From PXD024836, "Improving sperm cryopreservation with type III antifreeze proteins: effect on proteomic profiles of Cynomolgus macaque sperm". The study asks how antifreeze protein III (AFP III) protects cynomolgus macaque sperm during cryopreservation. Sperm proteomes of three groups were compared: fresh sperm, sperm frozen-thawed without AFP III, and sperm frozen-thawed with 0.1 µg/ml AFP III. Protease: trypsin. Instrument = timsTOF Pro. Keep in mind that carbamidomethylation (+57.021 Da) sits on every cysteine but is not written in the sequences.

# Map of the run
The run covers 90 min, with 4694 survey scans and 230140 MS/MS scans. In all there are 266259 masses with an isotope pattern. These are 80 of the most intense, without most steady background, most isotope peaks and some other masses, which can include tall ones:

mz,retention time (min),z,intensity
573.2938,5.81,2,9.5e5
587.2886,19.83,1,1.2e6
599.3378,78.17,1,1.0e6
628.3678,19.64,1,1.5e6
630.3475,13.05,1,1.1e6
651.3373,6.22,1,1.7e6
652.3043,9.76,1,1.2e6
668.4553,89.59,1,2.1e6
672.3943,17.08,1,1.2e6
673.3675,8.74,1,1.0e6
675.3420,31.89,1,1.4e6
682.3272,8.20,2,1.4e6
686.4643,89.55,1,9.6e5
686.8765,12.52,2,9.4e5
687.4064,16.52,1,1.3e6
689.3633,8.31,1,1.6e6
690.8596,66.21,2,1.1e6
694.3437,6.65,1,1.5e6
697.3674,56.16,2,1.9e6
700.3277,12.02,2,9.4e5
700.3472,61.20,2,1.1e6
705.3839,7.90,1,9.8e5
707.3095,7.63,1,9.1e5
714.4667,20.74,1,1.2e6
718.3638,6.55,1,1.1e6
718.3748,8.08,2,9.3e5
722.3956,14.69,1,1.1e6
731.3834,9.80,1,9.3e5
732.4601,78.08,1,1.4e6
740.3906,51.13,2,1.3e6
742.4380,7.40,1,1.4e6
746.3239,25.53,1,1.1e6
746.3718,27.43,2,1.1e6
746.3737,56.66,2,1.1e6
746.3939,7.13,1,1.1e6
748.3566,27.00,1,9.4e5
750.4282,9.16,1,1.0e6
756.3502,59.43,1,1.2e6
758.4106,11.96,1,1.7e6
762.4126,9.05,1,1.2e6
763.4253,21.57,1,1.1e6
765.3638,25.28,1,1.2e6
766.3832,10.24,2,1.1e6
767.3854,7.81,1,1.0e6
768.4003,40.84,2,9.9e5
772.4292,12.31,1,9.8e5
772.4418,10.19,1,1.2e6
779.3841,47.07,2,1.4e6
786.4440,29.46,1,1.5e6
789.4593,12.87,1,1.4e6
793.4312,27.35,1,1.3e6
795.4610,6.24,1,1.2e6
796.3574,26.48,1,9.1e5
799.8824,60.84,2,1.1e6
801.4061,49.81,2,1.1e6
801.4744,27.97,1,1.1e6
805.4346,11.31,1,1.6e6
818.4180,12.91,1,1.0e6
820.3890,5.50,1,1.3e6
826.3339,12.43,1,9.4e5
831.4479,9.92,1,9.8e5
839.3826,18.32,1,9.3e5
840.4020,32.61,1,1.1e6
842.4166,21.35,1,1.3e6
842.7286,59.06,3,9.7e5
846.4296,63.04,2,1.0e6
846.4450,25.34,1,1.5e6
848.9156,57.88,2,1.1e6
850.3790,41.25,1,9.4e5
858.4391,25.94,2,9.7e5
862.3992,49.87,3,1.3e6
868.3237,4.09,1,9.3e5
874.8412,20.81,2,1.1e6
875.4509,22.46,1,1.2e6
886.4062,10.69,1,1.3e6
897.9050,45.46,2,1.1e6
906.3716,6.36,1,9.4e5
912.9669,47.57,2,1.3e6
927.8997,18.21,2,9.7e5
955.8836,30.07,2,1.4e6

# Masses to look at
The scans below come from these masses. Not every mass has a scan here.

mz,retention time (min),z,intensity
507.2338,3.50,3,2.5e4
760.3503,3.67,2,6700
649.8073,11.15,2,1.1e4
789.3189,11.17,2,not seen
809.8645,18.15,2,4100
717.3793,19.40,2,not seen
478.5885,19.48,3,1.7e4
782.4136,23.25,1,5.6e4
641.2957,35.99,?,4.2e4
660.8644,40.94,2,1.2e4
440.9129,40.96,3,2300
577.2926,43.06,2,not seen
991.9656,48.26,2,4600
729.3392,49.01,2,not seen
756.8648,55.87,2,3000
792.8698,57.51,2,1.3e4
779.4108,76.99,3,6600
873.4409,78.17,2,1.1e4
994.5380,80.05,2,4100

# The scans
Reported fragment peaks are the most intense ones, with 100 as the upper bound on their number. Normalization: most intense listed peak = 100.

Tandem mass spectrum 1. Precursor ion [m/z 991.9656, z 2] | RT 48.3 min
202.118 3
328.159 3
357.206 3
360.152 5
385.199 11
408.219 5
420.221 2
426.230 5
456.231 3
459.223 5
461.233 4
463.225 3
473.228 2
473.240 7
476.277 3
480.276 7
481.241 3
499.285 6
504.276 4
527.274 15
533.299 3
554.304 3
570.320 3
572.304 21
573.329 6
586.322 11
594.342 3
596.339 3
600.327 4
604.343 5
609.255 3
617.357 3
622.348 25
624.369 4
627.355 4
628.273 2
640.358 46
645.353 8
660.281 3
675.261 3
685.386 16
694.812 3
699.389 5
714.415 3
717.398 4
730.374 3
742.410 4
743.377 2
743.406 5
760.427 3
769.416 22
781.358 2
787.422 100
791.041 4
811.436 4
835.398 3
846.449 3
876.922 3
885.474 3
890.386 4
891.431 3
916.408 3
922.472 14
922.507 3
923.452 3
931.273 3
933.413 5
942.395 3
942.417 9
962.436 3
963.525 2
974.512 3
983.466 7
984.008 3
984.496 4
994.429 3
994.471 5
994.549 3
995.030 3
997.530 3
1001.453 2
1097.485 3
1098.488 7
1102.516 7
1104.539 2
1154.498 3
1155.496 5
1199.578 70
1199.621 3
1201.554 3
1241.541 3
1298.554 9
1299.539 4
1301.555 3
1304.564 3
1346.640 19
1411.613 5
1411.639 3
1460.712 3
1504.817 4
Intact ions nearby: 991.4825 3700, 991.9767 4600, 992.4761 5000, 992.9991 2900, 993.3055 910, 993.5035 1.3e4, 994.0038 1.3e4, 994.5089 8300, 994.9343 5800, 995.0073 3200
Likeliest peptide: VMVELLGSYTEDNASQAR
Chance of being right: 0.90
Fragment matches:
459.22  b4
554.30  b5-H2O
572.30  b5
685.39  b6
714.42  a7
742.41  b7
811.44  b8-H2O
876.92  y16++
890.39  y8
933.41  y17-H2O++
942.42  y17++
974.51  b9-H2O
983.47  parent-NH3++
1154.50  y10
1241.54  y11
1298.55  y12
1411.64  y13

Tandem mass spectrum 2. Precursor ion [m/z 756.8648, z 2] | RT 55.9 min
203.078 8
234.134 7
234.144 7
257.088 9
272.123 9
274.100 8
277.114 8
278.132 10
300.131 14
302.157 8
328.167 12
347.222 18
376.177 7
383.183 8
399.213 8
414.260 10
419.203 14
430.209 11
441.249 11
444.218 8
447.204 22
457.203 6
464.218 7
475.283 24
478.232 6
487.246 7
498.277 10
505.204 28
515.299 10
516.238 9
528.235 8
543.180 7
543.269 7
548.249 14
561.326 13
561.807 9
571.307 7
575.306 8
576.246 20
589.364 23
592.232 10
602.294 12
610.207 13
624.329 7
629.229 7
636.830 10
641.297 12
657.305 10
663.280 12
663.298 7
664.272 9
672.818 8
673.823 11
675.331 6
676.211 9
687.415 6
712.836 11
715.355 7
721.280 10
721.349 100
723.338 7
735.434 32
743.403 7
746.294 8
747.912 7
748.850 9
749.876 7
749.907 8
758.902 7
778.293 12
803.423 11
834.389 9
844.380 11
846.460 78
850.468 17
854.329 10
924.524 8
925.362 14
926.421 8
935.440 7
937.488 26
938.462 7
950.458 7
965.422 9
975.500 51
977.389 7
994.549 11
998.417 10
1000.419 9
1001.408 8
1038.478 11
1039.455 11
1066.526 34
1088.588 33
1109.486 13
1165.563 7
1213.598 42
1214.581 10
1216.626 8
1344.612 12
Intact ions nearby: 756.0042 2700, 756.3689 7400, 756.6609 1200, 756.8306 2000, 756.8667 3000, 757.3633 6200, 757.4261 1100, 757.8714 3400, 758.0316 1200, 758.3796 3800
Likeliest peptide: APMFESDFIQISK
Chance of being right: 0.99
Fragment matches:
234.14  y2
300.13  b3
347.22  y3
447.20  b4
475.28  y4
505.20  internal PMFE
548.25  a5
576.25  b5
663.28  b6
672.82  y11++
712.84  y12-NH3++
721.35  y12++
735.43  y6
778.29  b7
850.47  y7
925.36  b8
937.49  y8
1038.48  b9
1066.53  y9
1213.60  y10
1344.61  y11

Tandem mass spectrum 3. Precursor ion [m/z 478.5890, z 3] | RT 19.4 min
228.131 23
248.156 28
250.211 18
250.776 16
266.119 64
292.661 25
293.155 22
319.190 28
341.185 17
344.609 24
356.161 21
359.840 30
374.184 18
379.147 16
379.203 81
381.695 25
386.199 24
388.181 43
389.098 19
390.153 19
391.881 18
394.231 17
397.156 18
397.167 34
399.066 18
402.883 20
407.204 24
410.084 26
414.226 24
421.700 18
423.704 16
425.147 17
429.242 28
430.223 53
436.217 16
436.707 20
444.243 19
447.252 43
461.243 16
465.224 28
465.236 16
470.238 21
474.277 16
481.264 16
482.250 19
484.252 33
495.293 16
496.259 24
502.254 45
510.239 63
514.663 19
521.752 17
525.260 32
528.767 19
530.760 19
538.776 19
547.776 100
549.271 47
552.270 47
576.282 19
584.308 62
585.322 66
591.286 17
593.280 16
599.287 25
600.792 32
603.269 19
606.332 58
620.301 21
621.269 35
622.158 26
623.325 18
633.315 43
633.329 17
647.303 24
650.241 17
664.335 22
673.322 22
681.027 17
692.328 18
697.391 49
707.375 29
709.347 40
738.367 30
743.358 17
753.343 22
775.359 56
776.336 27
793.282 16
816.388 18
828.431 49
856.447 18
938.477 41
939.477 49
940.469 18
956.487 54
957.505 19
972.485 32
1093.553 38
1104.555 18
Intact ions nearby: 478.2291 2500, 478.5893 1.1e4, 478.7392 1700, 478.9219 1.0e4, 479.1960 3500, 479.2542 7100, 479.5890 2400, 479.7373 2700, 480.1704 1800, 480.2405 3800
Likeliest peptide: NLIHQMLHQATK
Chance of being right: 0.99
Fragment matches:
228.13  b2
248.16  y2
292.66  y5++
319.19  y3
379.20  internal IHQ
402.88  y10+++
429.24  y4-H2O
430.22  y4-NH3
447.25  y4
461.24  b4-NH3
470.24  y8-NH3++
584.31  y5
606.33  b5
697.39  y6
828.43  y7
938.48  y8-H2O
956.49  y8
1093.55  y9

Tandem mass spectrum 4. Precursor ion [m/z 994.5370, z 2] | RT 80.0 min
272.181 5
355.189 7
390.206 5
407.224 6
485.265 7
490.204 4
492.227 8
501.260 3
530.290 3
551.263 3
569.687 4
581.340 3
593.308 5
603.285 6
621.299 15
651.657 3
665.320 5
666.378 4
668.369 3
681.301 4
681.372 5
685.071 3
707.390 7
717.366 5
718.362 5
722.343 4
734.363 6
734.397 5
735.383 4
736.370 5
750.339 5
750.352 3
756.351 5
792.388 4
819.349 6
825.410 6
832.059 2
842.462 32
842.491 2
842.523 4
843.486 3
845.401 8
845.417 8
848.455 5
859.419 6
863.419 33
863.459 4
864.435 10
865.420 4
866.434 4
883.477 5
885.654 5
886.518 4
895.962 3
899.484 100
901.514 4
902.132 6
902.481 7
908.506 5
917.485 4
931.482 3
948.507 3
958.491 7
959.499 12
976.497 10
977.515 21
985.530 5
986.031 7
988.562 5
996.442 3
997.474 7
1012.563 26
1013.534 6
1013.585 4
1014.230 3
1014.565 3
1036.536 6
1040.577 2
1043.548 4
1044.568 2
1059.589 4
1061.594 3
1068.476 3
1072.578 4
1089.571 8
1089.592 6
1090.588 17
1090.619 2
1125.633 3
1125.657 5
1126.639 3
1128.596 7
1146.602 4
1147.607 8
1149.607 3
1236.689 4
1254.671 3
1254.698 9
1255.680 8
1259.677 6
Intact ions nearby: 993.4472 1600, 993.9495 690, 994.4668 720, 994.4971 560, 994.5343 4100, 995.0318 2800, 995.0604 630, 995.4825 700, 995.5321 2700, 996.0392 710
Likeliest peptide: AISYWLELLGPNNSLVAK
Chance of being right: 0.90
Fragment matches:
603.29  b5-H2O
621.30  b5
734.40  b6
842.46  y8
845.42  b7-H2O
863.42  b7
899.48  y9
902.48  y16++
948.51  a8
958.49  b8-H2O
976.50  b8
985.53  parent-H2O++
986.03  parent-NH3++
1012.56  y10
1061.59  a9
1089.59  b9
1125.66  y11
1128.60  b10-H2O
1146.60  b10
1236.69  y12-H2O
1254.70  y12

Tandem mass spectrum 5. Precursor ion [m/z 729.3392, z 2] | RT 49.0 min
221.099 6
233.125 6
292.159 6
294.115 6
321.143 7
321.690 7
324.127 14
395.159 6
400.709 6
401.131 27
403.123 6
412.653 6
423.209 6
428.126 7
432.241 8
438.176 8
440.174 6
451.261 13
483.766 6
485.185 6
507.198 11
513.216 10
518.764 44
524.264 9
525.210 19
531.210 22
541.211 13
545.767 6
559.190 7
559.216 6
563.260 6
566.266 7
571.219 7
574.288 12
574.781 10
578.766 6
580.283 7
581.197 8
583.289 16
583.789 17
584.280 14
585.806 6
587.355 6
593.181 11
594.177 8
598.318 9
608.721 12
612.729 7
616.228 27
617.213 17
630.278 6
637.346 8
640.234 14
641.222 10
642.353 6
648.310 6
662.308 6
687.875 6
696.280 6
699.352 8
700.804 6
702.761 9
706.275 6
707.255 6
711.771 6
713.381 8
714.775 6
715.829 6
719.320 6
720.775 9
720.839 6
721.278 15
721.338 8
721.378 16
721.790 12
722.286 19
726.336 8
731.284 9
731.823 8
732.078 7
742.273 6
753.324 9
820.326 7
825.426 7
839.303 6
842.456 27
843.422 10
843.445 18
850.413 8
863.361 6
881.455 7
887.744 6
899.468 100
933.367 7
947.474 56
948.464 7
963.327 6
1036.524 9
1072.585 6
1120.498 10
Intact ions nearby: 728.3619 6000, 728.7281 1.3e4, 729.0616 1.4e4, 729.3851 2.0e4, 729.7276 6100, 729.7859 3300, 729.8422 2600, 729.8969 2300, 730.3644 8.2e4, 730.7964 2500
Likeliest peptide: YEEHGPFFLYR
Chance of being right: 0.99
Fragment matches:
324.13  internal EHG
451.26  y3
518.76  y8++
574.29  y9-H2O++
583.29  y9++
583.79  y9++ M+1
616.23  b5
825.43  y6-NH3
842.46  y6
899.47  y7
1036.52  y8
1120.50  b9

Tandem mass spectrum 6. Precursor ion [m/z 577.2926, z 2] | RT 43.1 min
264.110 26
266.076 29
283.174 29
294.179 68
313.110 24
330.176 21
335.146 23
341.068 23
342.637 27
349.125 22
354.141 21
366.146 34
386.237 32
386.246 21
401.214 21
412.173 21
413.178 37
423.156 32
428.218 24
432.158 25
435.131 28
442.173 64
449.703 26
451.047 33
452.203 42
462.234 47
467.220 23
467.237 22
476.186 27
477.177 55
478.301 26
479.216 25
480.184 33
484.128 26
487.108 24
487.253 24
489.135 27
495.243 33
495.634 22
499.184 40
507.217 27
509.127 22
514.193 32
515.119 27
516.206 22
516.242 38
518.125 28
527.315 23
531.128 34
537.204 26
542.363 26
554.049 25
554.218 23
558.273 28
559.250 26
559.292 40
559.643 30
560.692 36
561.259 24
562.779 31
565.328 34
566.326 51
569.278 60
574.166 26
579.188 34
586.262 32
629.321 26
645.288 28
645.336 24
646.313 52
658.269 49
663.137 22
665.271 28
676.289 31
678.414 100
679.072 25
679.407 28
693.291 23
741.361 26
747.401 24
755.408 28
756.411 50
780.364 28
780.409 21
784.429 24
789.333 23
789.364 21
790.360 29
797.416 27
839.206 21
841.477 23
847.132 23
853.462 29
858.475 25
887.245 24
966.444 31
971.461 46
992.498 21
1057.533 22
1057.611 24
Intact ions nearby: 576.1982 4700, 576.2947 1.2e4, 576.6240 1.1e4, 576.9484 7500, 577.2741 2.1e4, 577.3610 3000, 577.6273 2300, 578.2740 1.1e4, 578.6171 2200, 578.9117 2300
Likeliest peptide: GSGE[-18.0106]YLSLAFK
Chance of being right: 0.20
Other contenders: GS[-18.0106]GEYLSLAFK (0.20)
Fragment matches (best match):
283.17  y5++
294.18  y2
313.11  b4
476.19  b5
478.30  y4
565.33  y5
658.27  b7-H2O
676.29  b7
678.41  y6
789.36  b8
841.48  y7
992.50  y9-NH3

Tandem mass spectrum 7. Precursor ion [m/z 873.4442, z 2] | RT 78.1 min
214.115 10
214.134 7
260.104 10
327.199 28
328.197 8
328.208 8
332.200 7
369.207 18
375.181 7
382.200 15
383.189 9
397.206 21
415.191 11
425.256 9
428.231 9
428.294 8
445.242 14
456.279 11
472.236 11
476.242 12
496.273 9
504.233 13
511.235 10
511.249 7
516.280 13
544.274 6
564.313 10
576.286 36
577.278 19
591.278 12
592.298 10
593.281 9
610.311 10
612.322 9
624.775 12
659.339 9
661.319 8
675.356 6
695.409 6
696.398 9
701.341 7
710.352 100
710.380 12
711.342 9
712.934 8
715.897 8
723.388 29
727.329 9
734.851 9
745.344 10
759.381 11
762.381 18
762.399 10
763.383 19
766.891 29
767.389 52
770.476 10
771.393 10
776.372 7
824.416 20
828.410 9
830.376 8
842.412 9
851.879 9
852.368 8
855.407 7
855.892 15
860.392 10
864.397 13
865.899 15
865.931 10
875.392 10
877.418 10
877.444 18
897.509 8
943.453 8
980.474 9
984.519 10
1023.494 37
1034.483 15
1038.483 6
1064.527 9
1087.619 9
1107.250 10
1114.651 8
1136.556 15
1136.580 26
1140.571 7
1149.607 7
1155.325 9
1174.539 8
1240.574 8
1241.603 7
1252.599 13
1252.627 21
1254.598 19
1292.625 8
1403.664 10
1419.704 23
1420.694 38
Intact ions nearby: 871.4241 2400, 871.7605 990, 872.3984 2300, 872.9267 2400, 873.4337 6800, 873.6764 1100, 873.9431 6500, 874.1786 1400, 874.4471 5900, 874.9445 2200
Likeliest peptide: VNLPADLFNSVMNVGR
Chance of being right: 0.90
Fragment matches:
214.12  b2
327.20  b3
397.21  internal LPAD
445.24  y4
544.27  internal PADLF
576.29  y5
592.30  b6-H2O
593.28  b6-NH3
610.31  b6
675.36  y6
701.34  y13-H2O++
710.35  y13++
723.39  b7
762.40  y7
766.89  y14++
767.39  y14++ M+1
984.52  b9
1023.49  y9
1136.58  y10
1419.70  y13

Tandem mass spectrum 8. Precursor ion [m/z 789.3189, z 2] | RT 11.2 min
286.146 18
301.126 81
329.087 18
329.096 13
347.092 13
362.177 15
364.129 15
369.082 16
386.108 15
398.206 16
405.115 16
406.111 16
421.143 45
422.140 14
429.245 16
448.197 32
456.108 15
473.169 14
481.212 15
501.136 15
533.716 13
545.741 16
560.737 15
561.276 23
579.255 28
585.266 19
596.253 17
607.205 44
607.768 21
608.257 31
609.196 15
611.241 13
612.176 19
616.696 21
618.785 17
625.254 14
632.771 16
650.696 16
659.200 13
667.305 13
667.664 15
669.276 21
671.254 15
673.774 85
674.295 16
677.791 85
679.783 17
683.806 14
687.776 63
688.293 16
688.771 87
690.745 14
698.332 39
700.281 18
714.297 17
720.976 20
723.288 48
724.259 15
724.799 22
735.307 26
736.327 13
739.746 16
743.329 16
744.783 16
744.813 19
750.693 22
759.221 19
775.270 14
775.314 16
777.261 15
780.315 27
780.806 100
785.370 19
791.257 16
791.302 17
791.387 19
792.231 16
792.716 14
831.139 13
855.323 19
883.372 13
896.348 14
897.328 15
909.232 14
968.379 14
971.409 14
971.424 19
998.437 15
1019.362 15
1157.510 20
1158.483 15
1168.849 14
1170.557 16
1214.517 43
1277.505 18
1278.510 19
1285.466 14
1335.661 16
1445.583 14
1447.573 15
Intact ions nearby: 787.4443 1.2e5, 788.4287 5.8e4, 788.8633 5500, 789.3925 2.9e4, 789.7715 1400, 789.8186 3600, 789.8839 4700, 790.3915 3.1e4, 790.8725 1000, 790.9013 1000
Likeliest peptide: YHFLHSADGEGCAN
Chance of being right: 0.99
Fragment matches:
301.13  b2
364.13  y3
421.14  y4
448.20  b3
561.28  b4
579.26  b10++
607.21  y6
607.77  b11++
687.78  b12++
698.33  b5
714.30  b13-H2O++
723.29  b13++
775.27  y8-H2O
780.32  parent-H2O++
780.81  parent-NH3++
785.37  b6
971.42  b8
1157.51  b10
1214.52  b11
1277.51  y12
1278.51  y12 M+1
1445.58  b13

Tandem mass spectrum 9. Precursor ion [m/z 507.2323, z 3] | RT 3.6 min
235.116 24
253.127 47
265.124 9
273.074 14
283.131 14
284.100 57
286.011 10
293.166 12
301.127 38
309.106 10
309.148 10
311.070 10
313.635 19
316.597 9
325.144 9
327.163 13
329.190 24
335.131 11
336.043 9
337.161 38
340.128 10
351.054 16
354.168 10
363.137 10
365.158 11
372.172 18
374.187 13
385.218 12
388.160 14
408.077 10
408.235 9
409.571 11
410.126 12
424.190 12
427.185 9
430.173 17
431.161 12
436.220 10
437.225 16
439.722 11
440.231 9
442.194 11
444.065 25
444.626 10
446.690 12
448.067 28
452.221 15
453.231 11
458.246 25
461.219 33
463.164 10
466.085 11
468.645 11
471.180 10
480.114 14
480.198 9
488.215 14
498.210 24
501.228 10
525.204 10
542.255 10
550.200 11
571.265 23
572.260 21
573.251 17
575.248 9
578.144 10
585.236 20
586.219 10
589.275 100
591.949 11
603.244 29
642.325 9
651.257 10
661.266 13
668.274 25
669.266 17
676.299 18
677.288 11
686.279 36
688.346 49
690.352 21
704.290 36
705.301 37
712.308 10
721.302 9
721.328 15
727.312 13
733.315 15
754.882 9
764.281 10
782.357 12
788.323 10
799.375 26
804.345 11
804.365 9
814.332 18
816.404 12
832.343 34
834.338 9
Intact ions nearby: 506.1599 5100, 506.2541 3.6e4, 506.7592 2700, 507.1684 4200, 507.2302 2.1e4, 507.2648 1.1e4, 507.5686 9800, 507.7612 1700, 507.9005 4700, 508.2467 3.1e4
Likeliest peptide: YHSQSTQVQAHPH
Chance of being right: 0.99
Fragment matches:
235.12  y2-H2O
253.13  y2
301.13  b2
372.17  y3-H2O
388.16  b3
461.22  y4
498.21  b4-H2O
501.23  parent-H2O+++
572.26  y5-NH3
575.25  a5
585.24  b5-H2O
586.22  b5-NH3
589.28  y5
603.24  b5
676.30  a6
686.28  b6-H2O
688.35  y6
704.29  b6
799.38  y7-NH3
814.33  b7-H2O
816.40  y7
832.34  b7

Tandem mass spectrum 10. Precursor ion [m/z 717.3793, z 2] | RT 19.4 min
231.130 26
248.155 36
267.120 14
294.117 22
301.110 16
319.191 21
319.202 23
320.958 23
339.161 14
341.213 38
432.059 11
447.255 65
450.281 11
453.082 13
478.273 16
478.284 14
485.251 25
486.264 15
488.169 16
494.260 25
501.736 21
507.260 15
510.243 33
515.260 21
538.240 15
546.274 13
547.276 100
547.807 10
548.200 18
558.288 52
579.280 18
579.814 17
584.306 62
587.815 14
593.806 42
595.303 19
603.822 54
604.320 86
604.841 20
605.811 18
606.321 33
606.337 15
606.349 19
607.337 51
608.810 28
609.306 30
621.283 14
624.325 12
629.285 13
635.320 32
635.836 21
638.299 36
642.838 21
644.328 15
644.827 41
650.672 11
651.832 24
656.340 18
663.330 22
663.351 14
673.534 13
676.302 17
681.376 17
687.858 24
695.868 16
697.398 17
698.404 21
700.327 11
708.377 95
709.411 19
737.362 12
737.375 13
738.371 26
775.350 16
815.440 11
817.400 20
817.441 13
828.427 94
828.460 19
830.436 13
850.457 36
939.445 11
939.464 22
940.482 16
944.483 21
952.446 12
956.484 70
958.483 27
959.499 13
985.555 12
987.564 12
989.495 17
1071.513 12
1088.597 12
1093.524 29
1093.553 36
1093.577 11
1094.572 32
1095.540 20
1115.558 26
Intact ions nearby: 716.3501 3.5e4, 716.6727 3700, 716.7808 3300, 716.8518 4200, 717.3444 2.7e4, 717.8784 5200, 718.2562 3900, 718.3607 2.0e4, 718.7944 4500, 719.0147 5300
Same neutral mass as scan 3, in a different charge state and at about the same time. Recurring here: that scan's b5, y2, y4, y5, y6, y7, y8 and y9.
Likeliest peptide: NLIHQMLHQATK
Chance of being right: 0.99
Fragment matches:
231.13  y2-NH3
248.16  y2
319.20  y3
341.21  b3
447.26  y4
450.28  a4
478.27  b4
485.25  b8-H2O++
494.26  b8++
510.24  internal IHQM
547.28  y9++
558.29  b9++
584.31  y5
593.81  b10++
595.30  y10-NH3++
603.82  y10++
606.34  b5
635.32  b11-H2O++
644.33  b11++
697.40  y6
708.38  parent-H2O++
737.38  b6
828.43  y7
850.46  b7
939.46  y8-NH3
956.48  y8
1093.55  y9
1115.56  b9

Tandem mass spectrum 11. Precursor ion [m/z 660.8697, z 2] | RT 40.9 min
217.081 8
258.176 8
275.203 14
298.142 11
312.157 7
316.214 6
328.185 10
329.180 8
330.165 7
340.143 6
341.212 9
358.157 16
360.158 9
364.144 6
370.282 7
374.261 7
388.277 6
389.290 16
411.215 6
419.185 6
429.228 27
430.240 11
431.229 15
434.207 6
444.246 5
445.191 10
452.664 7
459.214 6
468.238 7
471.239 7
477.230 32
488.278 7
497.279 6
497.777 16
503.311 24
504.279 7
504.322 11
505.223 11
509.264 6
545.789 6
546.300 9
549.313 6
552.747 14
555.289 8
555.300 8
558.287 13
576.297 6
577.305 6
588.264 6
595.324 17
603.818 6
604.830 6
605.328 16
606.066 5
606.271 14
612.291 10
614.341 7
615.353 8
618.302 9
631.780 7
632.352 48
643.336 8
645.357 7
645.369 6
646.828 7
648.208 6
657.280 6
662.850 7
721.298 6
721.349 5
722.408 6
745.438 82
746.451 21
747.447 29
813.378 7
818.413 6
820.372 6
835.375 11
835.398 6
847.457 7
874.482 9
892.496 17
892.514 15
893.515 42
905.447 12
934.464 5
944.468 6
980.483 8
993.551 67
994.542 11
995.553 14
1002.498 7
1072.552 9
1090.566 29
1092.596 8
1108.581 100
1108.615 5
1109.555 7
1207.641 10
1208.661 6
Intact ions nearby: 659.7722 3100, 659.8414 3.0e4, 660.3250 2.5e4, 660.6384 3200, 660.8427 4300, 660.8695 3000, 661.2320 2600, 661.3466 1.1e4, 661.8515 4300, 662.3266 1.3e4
Likeliest peptide: LVDTFLEDIKK
Chance of being right: 0.99
Fragment matches:
258.18  y2-NH3
275.20  y2
328.19  b3
358.16  internal LED
364.14  internal DTF
411.22  b4-H2O
429.23  b4
471.24  internal LEDI
477.23  internal DTFL
488.28  y8-H2O++
497.28  y8++
503.31  y4
505.22  internal FLED
545.79  y9-H2O++
558.29  b5-H2O
576.30  b5
595.32  y10-H2O++
614.34  y5-H2O
632.35  y5
745.44  y6
818.41  b7
874.48  y7-H2O
892.51  y7
993.55  y8
1090.57  y9-H2O
1108.58  y9
1207.64  y10

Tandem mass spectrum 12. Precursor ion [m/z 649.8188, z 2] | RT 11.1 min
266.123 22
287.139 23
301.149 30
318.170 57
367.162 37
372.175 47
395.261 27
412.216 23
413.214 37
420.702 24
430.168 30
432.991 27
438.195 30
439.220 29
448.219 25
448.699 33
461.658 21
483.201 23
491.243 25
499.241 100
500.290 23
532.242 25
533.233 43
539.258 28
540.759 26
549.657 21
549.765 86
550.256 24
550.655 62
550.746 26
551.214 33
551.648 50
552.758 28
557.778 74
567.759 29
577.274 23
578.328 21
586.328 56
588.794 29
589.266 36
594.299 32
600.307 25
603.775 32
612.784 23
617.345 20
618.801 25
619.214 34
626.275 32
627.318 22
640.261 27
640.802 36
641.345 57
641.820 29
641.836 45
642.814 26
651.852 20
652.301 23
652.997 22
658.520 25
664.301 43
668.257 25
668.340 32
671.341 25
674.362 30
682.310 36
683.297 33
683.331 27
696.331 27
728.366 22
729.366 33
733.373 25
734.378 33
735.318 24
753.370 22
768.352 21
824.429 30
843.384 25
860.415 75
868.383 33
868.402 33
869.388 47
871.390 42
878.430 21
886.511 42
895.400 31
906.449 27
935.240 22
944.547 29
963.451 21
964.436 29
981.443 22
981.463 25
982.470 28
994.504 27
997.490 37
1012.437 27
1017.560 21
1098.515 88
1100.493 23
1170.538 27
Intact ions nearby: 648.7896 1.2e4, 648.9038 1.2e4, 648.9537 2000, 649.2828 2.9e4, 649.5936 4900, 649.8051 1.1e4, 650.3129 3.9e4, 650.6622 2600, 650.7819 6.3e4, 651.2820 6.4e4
Likeliest peptide: TVTHQDWLNGK
Chance of being right: 0.99
Fragment matches:
301.15  y3-NH3
318.17  y3
430.17  internal QDW
439.22  b4
491.24  b8++
499.24  y8++
539.26  b9-H2O++
540.76  y9-H2O++
549.77  y9++
550.26  b5-NH3
567.76  b10-H2O++
600.31  y5-NH3
617.35  y5
664.30  b6-H2O
682.31  b6
843.38  y7-NH3
860.42  y7
868.40  b7
963.45  b8-H2O
964.44  b8-NH3
981.46  b8
982.47  b8 M+1
997.49  y8
1098.52  y9

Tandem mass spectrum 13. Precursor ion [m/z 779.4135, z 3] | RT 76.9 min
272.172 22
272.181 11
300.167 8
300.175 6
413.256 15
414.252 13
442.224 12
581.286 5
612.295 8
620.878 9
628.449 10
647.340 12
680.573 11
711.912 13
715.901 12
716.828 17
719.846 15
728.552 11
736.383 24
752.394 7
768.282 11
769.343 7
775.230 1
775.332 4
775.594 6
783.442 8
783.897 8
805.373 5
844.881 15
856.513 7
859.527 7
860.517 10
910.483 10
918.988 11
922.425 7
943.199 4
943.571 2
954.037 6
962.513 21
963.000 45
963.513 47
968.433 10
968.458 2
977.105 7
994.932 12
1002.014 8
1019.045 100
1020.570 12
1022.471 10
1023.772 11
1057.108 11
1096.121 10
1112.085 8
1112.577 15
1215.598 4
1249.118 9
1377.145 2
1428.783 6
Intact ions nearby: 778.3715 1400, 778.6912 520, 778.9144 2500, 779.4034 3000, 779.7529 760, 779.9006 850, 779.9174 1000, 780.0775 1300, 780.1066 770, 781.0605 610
Likeliest peptide: LWLSSSPHPDFPISILQASIK
Chance of being right: 0.90
Fragment matches:
272.17  a2
300.17  b2
413.26  b3
783.44  y14++
859.53  y8
910.48  y17-NH3++
918.99  y17++
962.51  y18++
1019.05  y19++
1112.09  y20++
1112.58  y20++ M+1
1428.78  y13

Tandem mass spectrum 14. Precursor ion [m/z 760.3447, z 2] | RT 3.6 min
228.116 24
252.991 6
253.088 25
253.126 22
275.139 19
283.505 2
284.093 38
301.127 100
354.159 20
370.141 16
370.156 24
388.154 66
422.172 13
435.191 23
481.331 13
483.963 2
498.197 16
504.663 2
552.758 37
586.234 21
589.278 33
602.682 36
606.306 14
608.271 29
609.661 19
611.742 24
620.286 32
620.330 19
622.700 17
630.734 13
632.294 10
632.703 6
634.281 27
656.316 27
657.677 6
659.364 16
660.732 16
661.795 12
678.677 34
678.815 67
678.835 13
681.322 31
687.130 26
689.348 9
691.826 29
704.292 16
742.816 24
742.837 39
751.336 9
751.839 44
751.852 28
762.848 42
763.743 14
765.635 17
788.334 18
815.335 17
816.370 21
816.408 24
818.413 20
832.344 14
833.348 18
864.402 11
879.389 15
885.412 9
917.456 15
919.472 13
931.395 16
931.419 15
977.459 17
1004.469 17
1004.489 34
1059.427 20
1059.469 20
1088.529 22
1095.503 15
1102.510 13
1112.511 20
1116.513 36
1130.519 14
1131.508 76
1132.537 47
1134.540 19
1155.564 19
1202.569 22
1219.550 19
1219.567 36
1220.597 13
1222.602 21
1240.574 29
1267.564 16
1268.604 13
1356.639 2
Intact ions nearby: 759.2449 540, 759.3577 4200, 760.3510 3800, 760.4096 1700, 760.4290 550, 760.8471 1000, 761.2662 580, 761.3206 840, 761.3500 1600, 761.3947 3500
Same neutral mass as scan 9, at another charge and at about the same time. Shared peaks include that scan's b2, b3, b6, b7, y2, y5 and y7.
Likeliest peptide: YHSQSTQVQAHPH
Chance of being right: 0.99
Fragment matches:
253.13  y2
301.13  b2
370.16  b3-H2O
388.15  b3
498.20  b4-H2O
586.23  b5-NH3
589.28  y5
634.28  b11++
678.82  y12++
704.29  b6
751.34  parent-H2O++
751.84  parent-NH3++
815.34  b7-NH3
816.41  y7
832.34  b7
917.46  y8
931.42  b8
1004.49  y9
1059.47  b9
1102.51  a10
1112.51  b10-H2O
1130.52  b10
1132.54  y10
1202.57  y11-NH3
1219.57  y11
1267.56  b11
1356.64  y12

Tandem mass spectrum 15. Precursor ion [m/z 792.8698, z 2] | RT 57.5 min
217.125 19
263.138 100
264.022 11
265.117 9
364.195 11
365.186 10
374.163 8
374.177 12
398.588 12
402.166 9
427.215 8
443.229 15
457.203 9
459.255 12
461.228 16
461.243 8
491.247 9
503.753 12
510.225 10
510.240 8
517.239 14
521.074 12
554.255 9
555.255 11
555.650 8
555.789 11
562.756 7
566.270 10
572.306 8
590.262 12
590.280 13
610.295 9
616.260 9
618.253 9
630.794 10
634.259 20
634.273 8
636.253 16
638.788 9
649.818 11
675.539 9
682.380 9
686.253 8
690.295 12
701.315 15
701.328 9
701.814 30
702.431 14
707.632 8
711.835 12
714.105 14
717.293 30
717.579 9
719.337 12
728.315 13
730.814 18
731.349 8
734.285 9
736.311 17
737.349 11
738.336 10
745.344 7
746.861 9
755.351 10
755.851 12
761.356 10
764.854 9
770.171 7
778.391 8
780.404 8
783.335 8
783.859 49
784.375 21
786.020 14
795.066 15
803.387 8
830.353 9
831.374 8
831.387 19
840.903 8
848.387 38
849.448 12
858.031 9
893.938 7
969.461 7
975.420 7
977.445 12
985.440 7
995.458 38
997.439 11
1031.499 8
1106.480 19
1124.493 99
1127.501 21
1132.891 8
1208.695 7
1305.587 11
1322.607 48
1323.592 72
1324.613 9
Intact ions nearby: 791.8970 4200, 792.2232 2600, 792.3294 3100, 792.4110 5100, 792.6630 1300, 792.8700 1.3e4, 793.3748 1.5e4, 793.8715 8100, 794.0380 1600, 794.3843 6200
Likeliest peptide: TYMTHTIFEPTPF
Chance of being right: 0.99
Fragment matches:
263.14  y2
265.12  b2
443.23  y4-H2O
461.24  y4
491.25  internal TIFE
562.76  b9++
590.28  y5
616.26  b5-H2O
634.26  b5
701.33  b12-H2O++
717.29  b6-H2O
719.34  y6-H2O
737.35  y6
783.86  parent-H2O++
848.39  b7
977.45  b8-H2O
995.46  b8
1106.48  b9-H2O
1124.49  b9
1322.61  b11

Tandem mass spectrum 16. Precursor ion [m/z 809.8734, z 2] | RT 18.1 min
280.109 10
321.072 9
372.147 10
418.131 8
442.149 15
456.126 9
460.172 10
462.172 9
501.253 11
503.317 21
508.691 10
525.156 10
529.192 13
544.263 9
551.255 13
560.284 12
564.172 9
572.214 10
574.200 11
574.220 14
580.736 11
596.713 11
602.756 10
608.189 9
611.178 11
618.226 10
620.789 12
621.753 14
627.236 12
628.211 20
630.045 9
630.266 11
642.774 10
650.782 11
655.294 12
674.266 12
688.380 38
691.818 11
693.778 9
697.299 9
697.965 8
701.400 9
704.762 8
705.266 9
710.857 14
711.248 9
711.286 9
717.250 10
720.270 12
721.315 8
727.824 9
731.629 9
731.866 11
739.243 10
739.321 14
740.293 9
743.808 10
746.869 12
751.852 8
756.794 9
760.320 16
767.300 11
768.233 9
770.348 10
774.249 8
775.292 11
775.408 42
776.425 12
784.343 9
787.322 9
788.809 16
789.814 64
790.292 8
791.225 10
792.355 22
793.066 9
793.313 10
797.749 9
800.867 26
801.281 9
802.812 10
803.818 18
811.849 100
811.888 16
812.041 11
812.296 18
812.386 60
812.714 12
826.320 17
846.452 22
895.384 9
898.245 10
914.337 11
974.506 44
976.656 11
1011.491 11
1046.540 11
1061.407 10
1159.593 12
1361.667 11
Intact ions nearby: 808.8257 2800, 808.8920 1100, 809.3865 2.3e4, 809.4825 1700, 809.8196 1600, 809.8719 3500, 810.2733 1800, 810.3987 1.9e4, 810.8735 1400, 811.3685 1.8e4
Likeliest peptide: EQSDNAQASGEELLK
Chance of being right: 0.99
Fragment matches:
442.15  b4-H2O
460.17  b4
574.22  b5
627.24  b6-H2O
628.21  b6-NH3
688.38  y6
775.41  y7
800.87  parent-H2O++
826.32  b8-H2O
846.45  y8
914.34  b9-NH3
974.51  y9
1159.59  y11
1361.67  y13

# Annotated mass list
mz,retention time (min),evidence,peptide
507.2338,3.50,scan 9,YHSQSTQVQAHPH
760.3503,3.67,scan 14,YHSQSTQVQAHPH
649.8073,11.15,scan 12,TVTHQDWLNGK
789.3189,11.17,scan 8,YHFLHSADGEGCAN
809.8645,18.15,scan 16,EQSDNAQASGEELLK
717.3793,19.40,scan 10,NLIHQMLHQATK
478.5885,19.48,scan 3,NLIHQMLHQATK
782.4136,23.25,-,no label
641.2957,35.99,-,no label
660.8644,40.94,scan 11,LVDTFLEDIKK
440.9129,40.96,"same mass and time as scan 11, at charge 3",LVDTFLEDIKK
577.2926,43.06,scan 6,GSGE[-18.0106]YLSLAFK (only a guess)
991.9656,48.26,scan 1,VMVELLGSYTEDNASQAR
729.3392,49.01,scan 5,YEEHGPFFLYR
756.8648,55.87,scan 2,APMFESDFIQISK
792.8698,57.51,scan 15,TYMTHTIFEPTPF
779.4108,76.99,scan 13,LWLSSSPHPDFPISILQASIK
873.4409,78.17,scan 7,VNLPADLFNSVMNVGR
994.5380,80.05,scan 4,AISYWLELLGPNNSLVAK